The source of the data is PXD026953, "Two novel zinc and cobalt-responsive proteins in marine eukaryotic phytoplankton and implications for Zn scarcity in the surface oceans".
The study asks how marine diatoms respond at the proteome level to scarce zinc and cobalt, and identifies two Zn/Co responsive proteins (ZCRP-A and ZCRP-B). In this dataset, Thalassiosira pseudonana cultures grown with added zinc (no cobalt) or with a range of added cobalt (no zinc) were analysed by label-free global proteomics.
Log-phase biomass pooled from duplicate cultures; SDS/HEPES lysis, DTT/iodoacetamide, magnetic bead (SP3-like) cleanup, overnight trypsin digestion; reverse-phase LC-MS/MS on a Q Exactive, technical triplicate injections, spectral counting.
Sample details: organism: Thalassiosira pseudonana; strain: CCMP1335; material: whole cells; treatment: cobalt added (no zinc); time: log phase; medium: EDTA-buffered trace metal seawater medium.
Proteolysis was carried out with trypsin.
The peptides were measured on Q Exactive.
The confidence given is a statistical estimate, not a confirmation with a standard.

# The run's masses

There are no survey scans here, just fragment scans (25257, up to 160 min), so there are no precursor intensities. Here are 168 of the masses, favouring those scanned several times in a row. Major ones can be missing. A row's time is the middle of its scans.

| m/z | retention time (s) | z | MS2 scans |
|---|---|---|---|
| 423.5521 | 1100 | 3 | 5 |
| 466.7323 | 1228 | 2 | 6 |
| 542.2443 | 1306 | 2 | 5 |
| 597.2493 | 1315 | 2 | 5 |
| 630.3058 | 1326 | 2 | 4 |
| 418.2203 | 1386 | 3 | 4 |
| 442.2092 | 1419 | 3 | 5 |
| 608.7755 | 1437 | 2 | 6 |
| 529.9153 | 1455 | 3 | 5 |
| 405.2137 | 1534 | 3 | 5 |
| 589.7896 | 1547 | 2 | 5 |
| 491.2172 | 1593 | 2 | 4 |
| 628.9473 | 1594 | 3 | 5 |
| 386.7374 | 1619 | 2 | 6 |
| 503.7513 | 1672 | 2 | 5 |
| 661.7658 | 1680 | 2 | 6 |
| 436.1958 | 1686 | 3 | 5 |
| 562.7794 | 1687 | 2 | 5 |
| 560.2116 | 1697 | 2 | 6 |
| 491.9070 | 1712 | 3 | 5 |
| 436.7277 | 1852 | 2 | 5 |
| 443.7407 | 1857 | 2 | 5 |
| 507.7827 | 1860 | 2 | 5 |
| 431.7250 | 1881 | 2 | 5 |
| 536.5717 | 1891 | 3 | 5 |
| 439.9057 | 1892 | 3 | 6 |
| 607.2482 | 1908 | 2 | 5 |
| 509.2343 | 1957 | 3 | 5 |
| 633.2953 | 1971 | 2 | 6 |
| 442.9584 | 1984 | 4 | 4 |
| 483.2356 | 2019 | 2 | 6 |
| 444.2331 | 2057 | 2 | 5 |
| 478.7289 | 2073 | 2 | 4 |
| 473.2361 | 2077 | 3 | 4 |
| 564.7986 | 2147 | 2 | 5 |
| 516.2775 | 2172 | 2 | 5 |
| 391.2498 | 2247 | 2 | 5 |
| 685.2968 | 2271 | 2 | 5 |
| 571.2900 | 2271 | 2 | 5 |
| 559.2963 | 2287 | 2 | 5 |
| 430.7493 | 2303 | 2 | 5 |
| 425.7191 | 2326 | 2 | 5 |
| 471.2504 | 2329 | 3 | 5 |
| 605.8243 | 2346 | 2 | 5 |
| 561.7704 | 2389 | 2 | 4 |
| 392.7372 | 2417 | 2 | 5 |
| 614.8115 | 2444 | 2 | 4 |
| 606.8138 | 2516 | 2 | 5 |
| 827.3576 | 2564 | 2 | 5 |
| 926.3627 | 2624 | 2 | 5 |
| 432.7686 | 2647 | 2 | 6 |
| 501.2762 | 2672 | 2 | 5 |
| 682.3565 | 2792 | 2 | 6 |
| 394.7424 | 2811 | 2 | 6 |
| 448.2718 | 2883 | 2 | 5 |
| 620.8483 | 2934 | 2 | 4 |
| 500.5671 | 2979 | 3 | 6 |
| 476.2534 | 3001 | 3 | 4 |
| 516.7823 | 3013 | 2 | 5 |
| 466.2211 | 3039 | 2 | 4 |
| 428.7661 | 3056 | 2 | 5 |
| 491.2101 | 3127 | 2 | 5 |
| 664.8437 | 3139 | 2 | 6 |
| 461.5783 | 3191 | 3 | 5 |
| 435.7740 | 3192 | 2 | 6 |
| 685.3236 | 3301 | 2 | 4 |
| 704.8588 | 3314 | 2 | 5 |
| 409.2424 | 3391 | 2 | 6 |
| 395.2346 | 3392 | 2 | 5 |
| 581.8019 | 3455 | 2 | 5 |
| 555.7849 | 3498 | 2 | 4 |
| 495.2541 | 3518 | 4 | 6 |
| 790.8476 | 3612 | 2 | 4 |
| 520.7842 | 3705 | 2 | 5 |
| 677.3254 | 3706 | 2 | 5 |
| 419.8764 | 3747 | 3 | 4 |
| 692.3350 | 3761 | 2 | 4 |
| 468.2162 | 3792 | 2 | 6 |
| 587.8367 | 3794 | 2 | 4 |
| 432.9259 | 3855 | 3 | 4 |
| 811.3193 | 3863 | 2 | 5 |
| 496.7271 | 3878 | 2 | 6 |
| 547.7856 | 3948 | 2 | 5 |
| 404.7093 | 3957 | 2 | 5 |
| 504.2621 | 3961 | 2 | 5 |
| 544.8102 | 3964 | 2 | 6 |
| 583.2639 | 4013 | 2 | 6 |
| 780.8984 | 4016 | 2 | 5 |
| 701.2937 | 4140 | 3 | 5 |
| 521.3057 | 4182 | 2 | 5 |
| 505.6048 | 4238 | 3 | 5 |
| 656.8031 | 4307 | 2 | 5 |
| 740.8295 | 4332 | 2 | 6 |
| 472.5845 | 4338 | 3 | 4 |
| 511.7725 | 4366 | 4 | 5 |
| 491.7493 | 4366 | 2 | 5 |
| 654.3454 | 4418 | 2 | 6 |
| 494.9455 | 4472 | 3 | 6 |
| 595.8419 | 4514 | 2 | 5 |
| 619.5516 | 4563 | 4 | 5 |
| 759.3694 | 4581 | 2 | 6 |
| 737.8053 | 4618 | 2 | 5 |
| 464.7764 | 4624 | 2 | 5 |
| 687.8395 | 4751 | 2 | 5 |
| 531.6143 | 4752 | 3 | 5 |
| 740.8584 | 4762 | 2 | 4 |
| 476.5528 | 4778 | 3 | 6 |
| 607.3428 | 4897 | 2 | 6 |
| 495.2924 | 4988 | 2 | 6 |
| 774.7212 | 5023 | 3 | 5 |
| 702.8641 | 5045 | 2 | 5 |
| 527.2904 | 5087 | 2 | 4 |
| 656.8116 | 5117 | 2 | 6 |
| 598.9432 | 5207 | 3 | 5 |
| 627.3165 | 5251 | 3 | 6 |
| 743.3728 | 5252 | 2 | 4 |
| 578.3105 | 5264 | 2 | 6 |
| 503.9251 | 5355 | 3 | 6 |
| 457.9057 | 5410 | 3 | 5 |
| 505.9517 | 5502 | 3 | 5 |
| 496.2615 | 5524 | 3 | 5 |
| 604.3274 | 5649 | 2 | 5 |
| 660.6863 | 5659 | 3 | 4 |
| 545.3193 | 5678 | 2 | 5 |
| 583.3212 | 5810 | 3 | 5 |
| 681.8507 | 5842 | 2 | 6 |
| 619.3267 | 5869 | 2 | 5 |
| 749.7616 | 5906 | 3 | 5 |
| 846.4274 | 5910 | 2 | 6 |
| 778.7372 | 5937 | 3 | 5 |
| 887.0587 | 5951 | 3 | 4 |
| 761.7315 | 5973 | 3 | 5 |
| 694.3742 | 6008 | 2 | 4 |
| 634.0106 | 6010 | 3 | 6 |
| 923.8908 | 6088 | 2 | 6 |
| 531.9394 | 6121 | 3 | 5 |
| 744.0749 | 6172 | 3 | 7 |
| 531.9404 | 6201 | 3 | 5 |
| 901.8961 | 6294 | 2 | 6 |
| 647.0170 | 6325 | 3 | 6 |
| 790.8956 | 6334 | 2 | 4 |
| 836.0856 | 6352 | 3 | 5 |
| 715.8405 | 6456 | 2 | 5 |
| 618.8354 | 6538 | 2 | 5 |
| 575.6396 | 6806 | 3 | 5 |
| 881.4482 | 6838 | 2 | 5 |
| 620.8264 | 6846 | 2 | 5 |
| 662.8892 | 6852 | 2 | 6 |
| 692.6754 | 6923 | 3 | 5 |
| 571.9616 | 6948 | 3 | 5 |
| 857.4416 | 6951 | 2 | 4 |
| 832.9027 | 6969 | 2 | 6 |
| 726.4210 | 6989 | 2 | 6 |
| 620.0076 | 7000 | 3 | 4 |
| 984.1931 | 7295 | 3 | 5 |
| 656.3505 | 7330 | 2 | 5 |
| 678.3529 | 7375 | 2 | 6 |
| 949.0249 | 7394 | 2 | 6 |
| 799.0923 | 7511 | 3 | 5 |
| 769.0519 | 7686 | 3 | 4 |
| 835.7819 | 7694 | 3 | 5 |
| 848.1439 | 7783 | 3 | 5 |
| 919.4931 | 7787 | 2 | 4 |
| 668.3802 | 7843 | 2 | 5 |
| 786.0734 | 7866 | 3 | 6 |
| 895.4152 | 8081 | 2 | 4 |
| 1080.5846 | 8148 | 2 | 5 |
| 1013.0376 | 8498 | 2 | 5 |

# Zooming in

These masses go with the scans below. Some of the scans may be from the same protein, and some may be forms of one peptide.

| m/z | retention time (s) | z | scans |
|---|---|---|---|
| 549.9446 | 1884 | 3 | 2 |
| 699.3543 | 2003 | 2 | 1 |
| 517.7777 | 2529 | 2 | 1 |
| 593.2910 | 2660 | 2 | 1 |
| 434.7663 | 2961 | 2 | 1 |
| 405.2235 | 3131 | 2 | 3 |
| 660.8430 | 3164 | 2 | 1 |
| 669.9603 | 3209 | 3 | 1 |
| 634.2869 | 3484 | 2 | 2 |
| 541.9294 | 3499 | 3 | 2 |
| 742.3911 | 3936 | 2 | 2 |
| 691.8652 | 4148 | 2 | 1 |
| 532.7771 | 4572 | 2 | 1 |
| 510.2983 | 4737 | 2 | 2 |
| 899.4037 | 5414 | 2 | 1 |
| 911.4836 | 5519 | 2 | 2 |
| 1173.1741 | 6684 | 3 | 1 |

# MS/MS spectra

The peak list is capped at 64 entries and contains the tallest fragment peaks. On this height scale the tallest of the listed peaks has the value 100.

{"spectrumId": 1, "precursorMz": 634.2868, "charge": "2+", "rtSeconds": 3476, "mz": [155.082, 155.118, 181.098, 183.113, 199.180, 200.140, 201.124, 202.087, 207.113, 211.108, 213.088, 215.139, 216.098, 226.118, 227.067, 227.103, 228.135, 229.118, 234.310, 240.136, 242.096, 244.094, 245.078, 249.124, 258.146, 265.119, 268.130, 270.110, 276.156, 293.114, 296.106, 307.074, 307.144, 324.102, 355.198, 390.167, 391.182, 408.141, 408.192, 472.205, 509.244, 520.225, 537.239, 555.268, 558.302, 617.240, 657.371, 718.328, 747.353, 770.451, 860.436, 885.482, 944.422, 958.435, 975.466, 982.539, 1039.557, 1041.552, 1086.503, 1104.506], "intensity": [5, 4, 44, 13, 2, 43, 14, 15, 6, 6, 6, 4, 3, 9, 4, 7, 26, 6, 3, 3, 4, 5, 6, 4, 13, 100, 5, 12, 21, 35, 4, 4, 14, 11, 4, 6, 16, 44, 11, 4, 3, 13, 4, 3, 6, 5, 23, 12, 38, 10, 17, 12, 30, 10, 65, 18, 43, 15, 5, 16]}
Labelled peaks: {"y2": 276.156, "y3": 391.182, "y4": 520.225, "y6": 747.353, "y7": 860.436, "y8": 975.466, "y9": 1104.506, "b2": 293.114, "b3": 408.141, "y2-H2O": 258.146, "y5-NH3": 617.240, "y8-NH3": 958.435, "y9-H2O": 1086.503, "a2": 265.119, "internal LN-CO": 200.140, "internal DL-CO": 201.124, "internal NE-CO": 216.098, "internal ED-H2O": 227.067, "internal LN": 228.135, "internal DL": 229.118, "internal NE": 244.094, "internal ED": 245.078, "internal LNED": 472.205}
Top candidate: YEDLLNEDEK
Match confidence: very strong, 99%

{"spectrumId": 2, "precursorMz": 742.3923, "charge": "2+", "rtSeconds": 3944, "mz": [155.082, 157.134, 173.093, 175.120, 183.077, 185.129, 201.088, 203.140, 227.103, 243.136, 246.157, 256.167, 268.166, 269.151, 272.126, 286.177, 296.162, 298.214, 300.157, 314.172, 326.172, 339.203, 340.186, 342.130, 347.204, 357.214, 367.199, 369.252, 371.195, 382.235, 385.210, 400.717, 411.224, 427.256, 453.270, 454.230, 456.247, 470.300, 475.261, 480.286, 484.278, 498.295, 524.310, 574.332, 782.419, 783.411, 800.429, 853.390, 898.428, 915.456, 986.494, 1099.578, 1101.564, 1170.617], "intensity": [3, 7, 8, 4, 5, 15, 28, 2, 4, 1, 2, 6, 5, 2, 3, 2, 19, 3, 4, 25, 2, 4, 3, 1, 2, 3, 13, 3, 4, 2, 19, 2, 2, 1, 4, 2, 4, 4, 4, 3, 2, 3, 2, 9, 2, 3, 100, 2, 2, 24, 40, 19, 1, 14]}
Labelled peaks: {"y1": 175.120, "y2": 246.157, "y3": 347.204, "y4": 475.261, "y5": 574.332, "y7": 800.429, "y7^2": 400.717, "y8": 915.456, "y9": 986.494, "y10": 1099.578, "y11": 1170.617, "b2": 201.088, "b3": 314.172, "b4": 385.210, "b5": 498.295, "y7-H2O": 782.419, "y8-NH3": 898.428, "b2-H2O": 183.077, "b3-H2O": 296.162, "b4-H2O": 367.199, "b5-H2O": 480.286, "a2": 173.093, "a3": 286.177, "a4": 357.214, "a5": 470.300, "internal AL-CO": 157.134, "internal AL": 185.129, "internal PE": 227.103, "internal ALA": 256.167, "internal LAL": 298.214, "internal LAD": 300.157, "internal PEV": 326.172, "internal DPE": 342.130, "internal ALAL": 369.252, "internal ALAD": 371.195, "internal PEVQ": 454.230}
Top candidate: EALALADPEVQTAR
Match confidence: very strong, 99%

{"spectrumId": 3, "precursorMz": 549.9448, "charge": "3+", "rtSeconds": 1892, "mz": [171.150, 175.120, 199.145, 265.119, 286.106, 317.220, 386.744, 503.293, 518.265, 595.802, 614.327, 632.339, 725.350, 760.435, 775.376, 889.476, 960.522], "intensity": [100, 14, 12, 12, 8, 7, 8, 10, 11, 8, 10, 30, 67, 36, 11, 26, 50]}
Labelled peaks: {"y1": 175.120, "y4": 503.293, "y5": 632.339, "y6": 760.435, "y7": 889.476, "y8": 960.522, "y10^2": 595.802, "y13^2": 725.350, "b2": 199.145, "y5-H2O": 614.327, "a2": 171.150}
Top candidate: VVGSDTEAEKESIQR
Match confidence: very strong, 99%

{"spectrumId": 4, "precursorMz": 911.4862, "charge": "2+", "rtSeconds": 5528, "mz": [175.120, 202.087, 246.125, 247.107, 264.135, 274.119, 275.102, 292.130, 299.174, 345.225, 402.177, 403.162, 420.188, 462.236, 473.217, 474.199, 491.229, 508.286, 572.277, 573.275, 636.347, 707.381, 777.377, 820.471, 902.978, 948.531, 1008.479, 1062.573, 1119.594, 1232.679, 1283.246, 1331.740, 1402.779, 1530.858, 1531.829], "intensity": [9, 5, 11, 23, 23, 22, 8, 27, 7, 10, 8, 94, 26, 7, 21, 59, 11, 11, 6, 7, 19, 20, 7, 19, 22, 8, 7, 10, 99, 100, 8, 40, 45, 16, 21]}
Labelled peaks: {"y1": 175.120, "y3": 345.225, "y4": 508.286, "y5": 636.347, "y6": 707.381, "y7": 820.471, "y8": 948.531, "y9": 1062.573, "y10": 1119.594, "y11": 1232.679, "y12": 1331.740, "y13": 1402.779, "y14": 1530.858, "b2": 292.130, "b3": 420.188, "b4": 491.229, "b2-H2O": 274.119, "b2-NH3": 275.102, "b3-H2O": 402.177, "b3-NH3": 403.162, "b4-H2O": 473.217, "b4-NH3": 474.199, "b5-H2O": 572.277, "b5-NH3": 573.275, "a2": 264.135, "precursor-NH3^2": 902.978, "internal QAV": 299.174, "internal YQAV": 462.236}
Top candidate: QYQAVLGNQLAQYGLR
Match confidence: very strong, 99%

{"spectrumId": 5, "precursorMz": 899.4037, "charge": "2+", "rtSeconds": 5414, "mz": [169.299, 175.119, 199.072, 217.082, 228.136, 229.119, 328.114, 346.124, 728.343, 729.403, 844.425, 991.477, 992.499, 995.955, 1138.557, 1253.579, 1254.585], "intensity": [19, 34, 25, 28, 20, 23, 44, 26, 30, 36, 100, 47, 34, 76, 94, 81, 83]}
Labelled peaks: {"y1": 175.119, "y7": 729.403, "y8": 844.425, "y9": 991.477, "y10": 1138.557, "y11": 1253.579, "b2": 217.082, "b3": 346.124, "b2-H2O": 199.072, "b3-H2O": 328.114, "y11 isotope": 1254.585}
Top candidate: DTEAQDFFDNNAAALR
Match confidence: very strong, 99%

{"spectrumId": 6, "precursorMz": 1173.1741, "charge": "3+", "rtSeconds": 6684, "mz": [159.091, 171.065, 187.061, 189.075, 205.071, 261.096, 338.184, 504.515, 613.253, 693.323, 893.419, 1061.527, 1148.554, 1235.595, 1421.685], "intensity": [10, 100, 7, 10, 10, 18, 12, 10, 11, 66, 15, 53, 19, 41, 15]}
Labelled peaks: {"y2": 338.184, "y5": 693.323, "y9": 1061.527, "y10": 1148.554, "y11": 1235.595, "y12": 1421.685, "b6-H2O": 613.253, "W immonium": 159.091}
Top candidate: DETDGLVAEIDC(+57.02)YDPSTNTWSSPASLPEEYR
Match confidence: weak, 60%

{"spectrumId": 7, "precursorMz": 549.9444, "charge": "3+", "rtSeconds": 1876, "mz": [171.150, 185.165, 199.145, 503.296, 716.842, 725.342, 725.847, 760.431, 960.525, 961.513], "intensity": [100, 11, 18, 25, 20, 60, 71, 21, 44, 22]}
Same precursor as scan 3 and at about the same time. Shared peaks include scan 3's b2, y4, y6, y8 and y13^2.
Labelled peaks: {"y4": 503.296, "y6": 760.431, "y8": 960.525, "y13^2": 725.342, "b2": 199.145, "y13-NH3^2": 716.842, "a2": 171.150, "y13^2 isotope": 725.847}
Top candidate: VVGSDTEAEKESIQR
Match confidence: strong, 90%

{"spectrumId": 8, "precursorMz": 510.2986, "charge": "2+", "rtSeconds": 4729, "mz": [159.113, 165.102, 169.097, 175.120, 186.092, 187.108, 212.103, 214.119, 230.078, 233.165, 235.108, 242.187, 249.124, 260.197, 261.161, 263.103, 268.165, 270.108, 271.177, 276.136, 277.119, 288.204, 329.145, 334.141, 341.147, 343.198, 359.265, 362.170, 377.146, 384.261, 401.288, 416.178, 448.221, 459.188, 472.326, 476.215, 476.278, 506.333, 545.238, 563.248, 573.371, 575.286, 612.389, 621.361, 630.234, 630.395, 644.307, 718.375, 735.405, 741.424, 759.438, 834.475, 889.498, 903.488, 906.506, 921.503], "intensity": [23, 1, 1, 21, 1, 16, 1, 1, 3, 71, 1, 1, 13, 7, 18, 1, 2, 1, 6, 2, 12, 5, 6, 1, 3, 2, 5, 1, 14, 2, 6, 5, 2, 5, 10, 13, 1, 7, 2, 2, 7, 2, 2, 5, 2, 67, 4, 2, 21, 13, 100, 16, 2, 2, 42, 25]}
Labelled peaks: {"y1": 175.120, "y2": 288.204, "y3": 401.288, "y4": 472.326, "y5": 573.371, "y6": 630.395, "y7": 759.438, "y8": 906.506, "b2": 261.161, "y2-NH3": 271.177, "y3-NH3": 384.261, "y6-H2O": 612.389, "y7-H2O": 741.424, "a2": 233.165, "internal FE-CO": 249.124, "internal FE": 277.119, "internal FEG": 334.141, "internal GTAL": 343.198}
Top candidate: IFEGTALLR
Match confidence: very strong, 99%

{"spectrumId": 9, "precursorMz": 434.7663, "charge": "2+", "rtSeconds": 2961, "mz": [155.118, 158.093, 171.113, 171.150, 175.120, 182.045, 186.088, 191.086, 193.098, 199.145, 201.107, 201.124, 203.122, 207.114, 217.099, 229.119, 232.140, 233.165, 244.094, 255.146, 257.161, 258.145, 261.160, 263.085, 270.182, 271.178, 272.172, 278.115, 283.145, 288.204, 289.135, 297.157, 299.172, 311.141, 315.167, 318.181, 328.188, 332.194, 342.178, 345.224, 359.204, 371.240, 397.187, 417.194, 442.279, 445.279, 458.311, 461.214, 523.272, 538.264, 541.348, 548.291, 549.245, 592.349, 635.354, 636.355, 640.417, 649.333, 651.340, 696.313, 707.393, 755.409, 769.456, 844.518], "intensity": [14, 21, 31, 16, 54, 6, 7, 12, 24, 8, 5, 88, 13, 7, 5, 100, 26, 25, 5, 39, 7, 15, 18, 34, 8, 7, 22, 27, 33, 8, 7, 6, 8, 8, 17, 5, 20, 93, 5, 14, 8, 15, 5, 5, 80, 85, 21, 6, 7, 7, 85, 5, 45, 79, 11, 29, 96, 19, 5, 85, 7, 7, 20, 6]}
Labelled peaks: {"y1": 175.120, "y2": 272.172, "y3": 371.240, "y4": 442.279, "y5": 541.348, "y5^2": 271.178, "y6": 640.417, "y7": 769.456, "b2": 229.119, "b3": 328.188, "y1-NH3": 158.093, "y2-NH3": 255.146, "a2": 201.124, "internal VA": 171.113, "internal VV-CO": 171.150, "internal VV": 199.145, "internal VVA": 270.182}
Top candidate: VEVVAVPR
Match confidence: very strong, 99%

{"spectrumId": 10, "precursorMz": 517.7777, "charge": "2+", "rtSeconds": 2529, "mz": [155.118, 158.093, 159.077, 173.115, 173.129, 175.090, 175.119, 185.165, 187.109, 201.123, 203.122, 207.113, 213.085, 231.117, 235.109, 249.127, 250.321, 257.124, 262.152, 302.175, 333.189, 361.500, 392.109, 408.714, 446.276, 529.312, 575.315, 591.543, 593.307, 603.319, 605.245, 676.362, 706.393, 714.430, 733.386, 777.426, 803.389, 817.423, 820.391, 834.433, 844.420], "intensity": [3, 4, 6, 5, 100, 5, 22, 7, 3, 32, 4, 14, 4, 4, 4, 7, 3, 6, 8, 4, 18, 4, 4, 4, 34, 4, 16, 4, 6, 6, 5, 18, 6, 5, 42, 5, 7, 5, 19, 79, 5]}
Labelled peaks: {"y1": 175.119, "y2": 262.152, "y3": 333.189, "y4": 446.276, "y5": 575.315, "y6": 676.362, "y7": 733.386, "y8": 834.433, "b2": 201.123, "b3": 302.175, "y1-NH3": 158.093, "y8-H2O^2": 408.714, "a2": 173.129, "internal TG": 159.077}
Top candidate: SLTGTELASR
Match confidence: very strong, 99%

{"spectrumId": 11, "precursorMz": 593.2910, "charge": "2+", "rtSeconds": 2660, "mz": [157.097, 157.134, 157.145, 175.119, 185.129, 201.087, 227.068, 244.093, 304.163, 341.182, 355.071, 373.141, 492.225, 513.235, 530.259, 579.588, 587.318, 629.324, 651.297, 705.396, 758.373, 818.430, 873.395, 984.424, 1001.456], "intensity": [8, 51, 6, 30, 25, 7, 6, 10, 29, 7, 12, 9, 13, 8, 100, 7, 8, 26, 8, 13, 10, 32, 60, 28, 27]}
Labelled peaks: {"y1": 175.119, "y2": 304.163, "y4": 530.259, "y5": 629.324, "y6": 758.373, "y7": 873.395, "y8": 1001.456, "b2": 185.129, "y4-NH3": 513.235, "y8-NH3": 984.424, "y8-H2O^2": 492.225, "a2": 157.134, "internal QD": 244.093}
Top candidate: ALQDEVPEER
Match confidence: very strong, 99%

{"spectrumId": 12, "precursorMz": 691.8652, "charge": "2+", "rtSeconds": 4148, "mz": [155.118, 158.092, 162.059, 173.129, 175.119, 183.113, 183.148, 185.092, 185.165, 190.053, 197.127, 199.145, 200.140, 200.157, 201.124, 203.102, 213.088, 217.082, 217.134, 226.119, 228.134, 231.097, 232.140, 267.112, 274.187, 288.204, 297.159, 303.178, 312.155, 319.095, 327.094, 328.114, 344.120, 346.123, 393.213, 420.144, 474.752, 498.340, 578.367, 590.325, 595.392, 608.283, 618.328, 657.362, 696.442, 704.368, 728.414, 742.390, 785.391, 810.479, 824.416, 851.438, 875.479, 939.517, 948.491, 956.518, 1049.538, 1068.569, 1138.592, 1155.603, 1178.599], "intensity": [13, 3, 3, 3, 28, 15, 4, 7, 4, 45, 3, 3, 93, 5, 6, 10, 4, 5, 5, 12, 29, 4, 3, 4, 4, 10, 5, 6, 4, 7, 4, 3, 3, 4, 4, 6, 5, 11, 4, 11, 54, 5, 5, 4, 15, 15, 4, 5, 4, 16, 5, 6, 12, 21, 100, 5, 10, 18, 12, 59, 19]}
Labelled peaks: {"y1": 175.119, "y2": 288.204, "y4": 498.340, "y5": 595.392, "y6": 696.442, "y7": 810.479, "y8": 939.517, "y9": 1068.569, "y10": 1155.603, "b2": 228.134, "y1-NH3": 158.092, "y5-NH3": 578.367, "b3-H2O": 297.159, "a2": 200.140, "internal IS-CO": 173.129, "internal IS-H2O": 183.113, "internal IS": 201.124, "internal SE": 217.082, "internal SEE-H2O": 328.114, "internal SEE": 346.123}
Top candidate: NISEENTPPLLR
Match confidence: very strong, 99%

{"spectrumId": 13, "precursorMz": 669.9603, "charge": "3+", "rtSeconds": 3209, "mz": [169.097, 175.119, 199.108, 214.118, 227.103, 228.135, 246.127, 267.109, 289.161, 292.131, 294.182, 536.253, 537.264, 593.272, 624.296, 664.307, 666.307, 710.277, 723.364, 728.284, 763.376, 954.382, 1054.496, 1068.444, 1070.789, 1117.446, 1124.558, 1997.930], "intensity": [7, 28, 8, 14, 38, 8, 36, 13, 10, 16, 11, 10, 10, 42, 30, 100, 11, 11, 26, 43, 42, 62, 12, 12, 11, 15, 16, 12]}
Labelled peaks: {"y1": 175.119, "y4": 536.253, "y5": 593.272, "y6": 664.307, "y7": 763.376, "y9": 1054.496, "b2": 267.109, "b7": 728.284, "b9": 954.382, "b10": 1117.446, "b7-H2O": 710.277, "internal PE-CO": 199.108, "internal PE": 227.103, "internal QV": 228.135, "internal YQ": 292.131}
Top candidate: HETDTGSPEYQVAGMTER
Match confidence: very strong, 99%

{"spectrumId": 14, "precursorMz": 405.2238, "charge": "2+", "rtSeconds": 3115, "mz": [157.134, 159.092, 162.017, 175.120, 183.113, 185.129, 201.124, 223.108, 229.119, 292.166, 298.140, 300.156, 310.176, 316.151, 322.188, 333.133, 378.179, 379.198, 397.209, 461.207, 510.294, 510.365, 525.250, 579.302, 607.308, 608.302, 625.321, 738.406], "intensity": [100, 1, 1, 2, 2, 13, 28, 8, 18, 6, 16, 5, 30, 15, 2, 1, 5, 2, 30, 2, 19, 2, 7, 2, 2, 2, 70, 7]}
Labelled peaks: {"y2": 310.176, "y3": 397.209, "y4": 510.294, "y5": 625.321, "y6": 738.406, "b2": 185.129, "b3": 300.156, "y2-H2O": 292.166, "y3-H2O": 379.198, "y5-H2O": 607.308, "a2": 157.134, "internal LS-H2O": 183.113, "internal LS": 201.124, "internal ID": 229.119, "internal DLS-H2O": 298.140, "internal DLS": 316.151}
Top candidate: AIDLSYK
Match confidence: very strong, 99%

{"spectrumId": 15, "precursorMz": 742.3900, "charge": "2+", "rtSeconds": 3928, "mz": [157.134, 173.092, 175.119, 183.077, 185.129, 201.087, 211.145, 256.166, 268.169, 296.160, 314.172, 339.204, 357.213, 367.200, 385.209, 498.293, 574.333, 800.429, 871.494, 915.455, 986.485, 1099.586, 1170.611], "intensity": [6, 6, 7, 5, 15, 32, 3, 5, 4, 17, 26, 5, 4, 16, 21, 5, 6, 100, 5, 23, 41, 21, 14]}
Same precursor as scan 2 and at about the same time. Shared peaks include scan 2's b5, y1, y5, y7, y8, y9, y10 and y11.
Labelled peaks: {"y1": 175.119, "y5": 574.333, "y7": 800.429, "y8": 915.455, "y9": 986.485, "y10": 1099.586, "y11": 1170.611, "b2": 201.087, "b3": 314.172, "b4": 385.209, "b5": 498.293, "b2-H2O": 183.077, "b3-H2O": 296.160, "b4-H2O": 367.200, "a2": 173.092, "a4": 357.213, "internal AL-CO": 157.134, "internal AL": 185.129, "internal ALA": 256.166}
Top candidate: EALALADPEVQTAR
Match confidence: very strong, 99%

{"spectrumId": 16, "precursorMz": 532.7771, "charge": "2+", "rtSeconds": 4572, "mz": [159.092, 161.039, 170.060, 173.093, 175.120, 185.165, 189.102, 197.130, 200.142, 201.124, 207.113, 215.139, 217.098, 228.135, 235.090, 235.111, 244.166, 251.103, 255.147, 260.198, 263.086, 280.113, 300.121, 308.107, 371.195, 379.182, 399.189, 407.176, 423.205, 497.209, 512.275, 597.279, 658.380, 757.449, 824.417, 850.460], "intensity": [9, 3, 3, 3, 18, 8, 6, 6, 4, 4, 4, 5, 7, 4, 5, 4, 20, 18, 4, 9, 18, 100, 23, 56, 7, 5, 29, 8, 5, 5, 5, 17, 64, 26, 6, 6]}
Labelled peaks: {"y2": 260.198, "y6": 658.380, "y7": 757.449, "b2": 308.107, "b3": 407.176, "a2": 280.113, "a3": 379.182, "internal VP": 197.130, "internal PSD": 300.121, "internal VPSD": 399.189, "internal PSDVL": 512.275}
Top candidate: C(+57.02)FVPSDVLK
Match confidence: strong, 90%

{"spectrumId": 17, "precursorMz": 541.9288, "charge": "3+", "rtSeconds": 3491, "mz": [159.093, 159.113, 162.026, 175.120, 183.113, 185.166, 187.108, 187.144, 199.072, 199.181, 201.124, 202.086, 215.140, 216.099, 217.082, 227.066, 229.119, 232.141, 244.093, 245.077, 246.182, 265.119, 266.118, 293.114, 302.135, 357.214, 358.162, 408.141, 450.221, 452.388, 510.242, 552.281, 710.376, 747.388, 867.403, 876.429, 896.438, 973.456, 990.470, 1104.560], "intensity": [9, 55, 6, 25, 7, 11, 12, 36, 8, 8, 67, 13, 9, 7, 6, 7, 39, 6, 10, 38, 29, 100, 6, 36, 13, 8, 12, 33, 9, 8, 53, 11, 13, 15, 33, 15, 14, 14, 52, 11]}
Against scan 1, this peptide measures about 356.21 Da heavier. The peaks in common include scan 1's b2 and b3. Moved by the same mass: scan 1's y3 to 747.388 (y6 here), y4 to 876.429 (y7 here).
Labelled peaks: {"y2": 246.182, "y6": 747.388, "y7": 876.429, "y8": 990.470, "y9^2": 552.281, "b2": 293.114, "b3": 408.141, "y3-H2O": 357.214, "y8-NH3": 973.456, "a2": 265.119, "internal EDL": 358.162}
Top candidate: YEDLLNEDEKEVK
Match confidence: very strong, 98%

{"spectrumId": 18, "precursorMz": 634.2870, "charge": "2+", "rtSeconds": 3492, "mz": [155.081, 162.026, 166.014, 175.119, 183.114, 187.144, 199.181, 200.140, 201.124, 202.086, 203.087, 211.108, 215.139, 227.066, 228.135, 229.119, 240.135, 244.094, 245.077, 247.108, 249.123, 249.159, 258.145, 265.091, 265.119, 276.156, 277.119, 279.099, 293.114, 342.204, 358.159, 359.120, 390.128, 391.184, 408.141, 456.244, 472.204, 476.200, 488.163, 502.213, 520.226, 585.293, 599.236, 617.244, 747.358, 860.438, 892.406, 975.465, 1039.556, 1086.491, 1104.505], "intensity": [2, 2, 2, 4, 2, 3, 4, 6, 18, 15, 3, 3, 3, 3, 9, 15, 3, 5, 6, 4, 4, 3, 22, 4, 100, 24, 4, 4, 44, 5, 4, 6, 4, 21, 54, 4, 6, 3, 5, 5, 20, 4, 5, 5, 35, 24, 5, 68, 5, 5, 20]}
The same precursor as scan 1 and at about the same time. Shared peaks include scan 1's b3, y2, y3, y4, y6, y7, y8 and y9.
Labelled peaks: {"y2": 276.156, "y3": 391.184, "y4": 520.226, "y6": 747.358, "y7": 860.438, "y8": 975.465, "y9": 1104.505, "b2": 293.114, "b3": 408.141, "y2-H2O": 258.145, "y4-H2O": 502.213, "y5-NH3": 617.244, "y9-H2O": 1086.491, "b3-H2O": 390.128, "a2": 265.119, "internal LN-CO": 200.140, "internal DL-CO": 201.124, "internal ED-H2O": 227.066, "internal LN": 228.135, "internal DL": 229.119, "internal NE": 244.094, "internal ED": 245.077, "internal DLL": 342.204, "internal EDL": 358.159, "internal NED": 359.120, "internal DLLN": 456.244, "internal LNED": 472.204, "internal NEDE": 488.163}
Top candidate: YEDLLNEDEK
Match confidence: very strong, 99%

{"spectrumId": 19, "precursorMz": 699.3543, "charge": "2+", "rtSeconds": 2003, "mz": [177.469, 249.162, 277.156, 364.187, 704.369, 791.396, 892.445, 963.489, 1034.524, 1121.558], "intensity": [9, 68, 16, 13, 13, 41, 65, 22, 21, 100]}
Labelled peaks: {"y6": 704.369, "y7": 791.396, "y8": 892.445, "y9": 963.489, "y10": 1034.524, "y11": 1121.558, "b2": 277.156, "b3": 364.187, "a2": 249.162}
Top candidate: IYSAATSSVQQSR
Match confidence: very strong, 99%

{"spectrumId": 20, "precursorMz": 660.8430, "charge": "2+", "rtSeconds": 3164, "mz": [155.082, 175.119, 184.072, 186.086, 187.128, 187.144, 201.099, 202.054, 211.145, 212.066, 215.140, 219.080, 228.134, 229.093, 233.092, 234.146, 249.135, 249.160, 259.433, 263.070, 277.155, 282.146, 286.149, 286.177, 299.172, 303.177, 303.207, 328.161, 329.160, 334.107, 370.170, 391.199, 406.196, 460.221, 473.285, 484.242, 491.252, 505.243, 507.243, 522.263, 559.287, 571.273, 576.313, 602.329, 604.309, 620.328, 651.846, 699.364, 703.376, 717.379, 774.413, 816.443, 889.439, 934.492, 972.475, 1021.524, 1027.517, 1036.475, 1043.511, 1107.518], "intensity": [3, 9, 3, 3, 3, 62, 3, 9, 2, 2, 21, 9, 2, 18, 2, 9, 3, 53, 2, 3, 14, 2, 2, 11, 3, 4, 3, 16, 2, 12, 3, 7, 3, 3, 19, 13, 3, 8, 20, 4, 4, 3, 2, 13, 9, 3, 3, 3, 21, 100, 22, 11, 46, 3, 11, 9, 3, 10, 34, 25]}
Labelled peaks: {"y2": 234.146, "y4": 406.196, "y5": 507.243, "y6": 620.328, "y7": 717.379, "y8": 816.443, "b2": 277.155, "b3": 391.199, "b4": 505.243, "b5": 604.309, "y7-H2O": 699.364, "y10-NH3": 1027.517, "a2": 249.160, "a5": 576.313, "precursor-H2O^2": 651.846, "internal NNV": 328.161, "internal PLTGD": 484.242, "internal PLTGDS": 571.273}
Top candidate: YINNVPLTGDSK
Match confidence: very strong, 99%

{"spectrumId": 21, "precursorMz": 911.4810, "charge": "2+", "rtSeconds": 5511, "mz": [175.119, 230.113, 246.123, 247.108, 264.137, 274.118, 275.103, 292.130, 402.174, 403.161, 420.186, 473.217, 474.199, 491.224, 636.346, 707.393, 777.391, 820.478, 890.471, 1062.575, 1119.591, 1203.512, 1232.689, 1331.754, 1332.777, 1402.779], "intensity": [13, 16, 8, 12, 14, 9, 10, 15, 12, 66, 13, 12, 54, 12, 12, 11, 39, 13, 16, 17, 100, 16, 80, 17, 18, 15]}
The same precursor as scan 4 and at about the same time. Shared peaks include that scan's y5, y6, y7, y9, y10, y11, y12 and y13.
Labelled peaks: {"y1": 175.119, "y5": 636.346, "y6": 707.393, "y7": 820.478, "y9": 1062.575, "y10": 1119.591, "y11": 1232.689, "y12": 1331.754, "y13": 1402.779, "b2": 292.130, "b3": 420.186, "b4": 491.224, "b2-H2O": 274.118, "b2-NH3": 275.103, "b3-H2O": 402.174, "b3-NH3": 403.161, "b4-H2O": 473.217, "b4-NH3": 474.199, "a2": 264.137}
Top candidate: QYQAVLGNQLAQYGLR
Match confidence: very strong, 99%

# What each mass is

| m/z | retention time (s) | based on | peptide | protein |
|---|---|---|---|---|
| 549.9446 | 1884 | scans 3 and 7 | VVGSDTEAEKESIQR | ABC transporter (B8BX45) |
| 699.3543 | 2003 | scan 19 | IYSAATSSVQQSR | ubiquitinyl hydrolase 1 (B5YP12) |
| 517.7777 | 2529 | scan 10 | SLTGTELASR | CNNM transmembrane domain-containing protein (B8C7Q7) |
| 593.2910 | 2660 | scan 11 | ALQDEVPEER | ubiquitinyl hydrolase 1 (B5YP12) |
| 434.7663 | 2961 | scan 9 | VEVVAVPR | CNNM transmembrane domain-containing protein (B8C7Q7) |
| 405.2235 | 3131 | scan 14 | AIDLSYK | Ubiquinol-cytochrome-c reductase-like protein (B8BYS9) |
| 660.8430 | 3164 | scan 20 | YINNVPLTGDSK | ABC transporter (B8BX45) |
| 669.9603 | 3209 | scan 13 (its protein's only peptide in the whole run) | HETDTGSPEYQVAGMTER | RT15 (rests on one peptide) |
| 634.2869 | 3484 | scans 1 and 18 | YEDLLNEDEK | Ubiquinol-cytochrome-c reductase-like protein (B8BYS9) |
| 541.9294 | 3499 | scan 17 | YEDLLNEDEKEVK | Ubiquinol-cytochrome-c reductase-like protein (B8BYS9) |
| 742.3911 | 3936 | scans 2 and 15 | EALALADPEVQTAR | Ubiquinol-cytochrome-c reductase-like protein (B8BYS9) |
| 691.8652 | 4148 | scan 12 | NISEENTPPLLR | ABC transporter (B8BX45) |
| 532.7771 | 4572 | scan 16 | C(+57.02)FVPSDVLK | monogalactosyldiacylglycerol synthase (B5YN68) |
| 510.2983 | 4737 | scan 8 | IFEGTALLR | RS9 |
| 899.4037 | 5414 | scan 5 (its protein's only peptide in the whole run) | DTEAQDFFDNNAAALR | Uncharacterized protein (B8C463) (rests on one peptide) |
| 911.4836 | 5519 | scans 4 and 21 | QYQAVLGNQLAQYGLR | Ubiquinol-cytochrome-c reductase-like protein (B8BYS9) |
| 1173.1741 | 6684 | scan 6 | DETDGLVAEIDC(+57.02)YDPSTNTWSSPASLPEEYR (uncertain) | Galactose oxidase (B8C4U8), if the peptide is right |

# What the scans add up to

- Scans 1, 2, 4, 14, 15, 17, 18 and 21: 5 peptides of Ubiquinol-cytochrome-c reductase-like protein (THAPSDRAFT_261904, B8BYS9, Thalassiosira pseudonana). These scans cover residues 36-78 and 85-91 of its 134 residues.
- Scans 3, 7, 12 and 20: 3 peptides of ABC transporter (THAPSDRAFT_261690, B8BX45, Thalassiosira pseudonana). These scans cover residues 60-71, 255-269 and 499-510 of its 598 residues.
- Scans 9 and 10: 2 peptides of CNNM transmembrane domain-containing protein (THAPSDRAFT_23908, B8C7Q7, Thalassiosira pseudonana). These scans cover residues 467-474 and 582-591 of its 884 residues.
- Scans 11 and 19: 2 peptides of ubiquitinyl hydrolase 1 (THAPS_23645, B5YP12, Thalassiosira pseudonana). These scans cover residues 962-974 and 4124-4133 of its 4494 residues.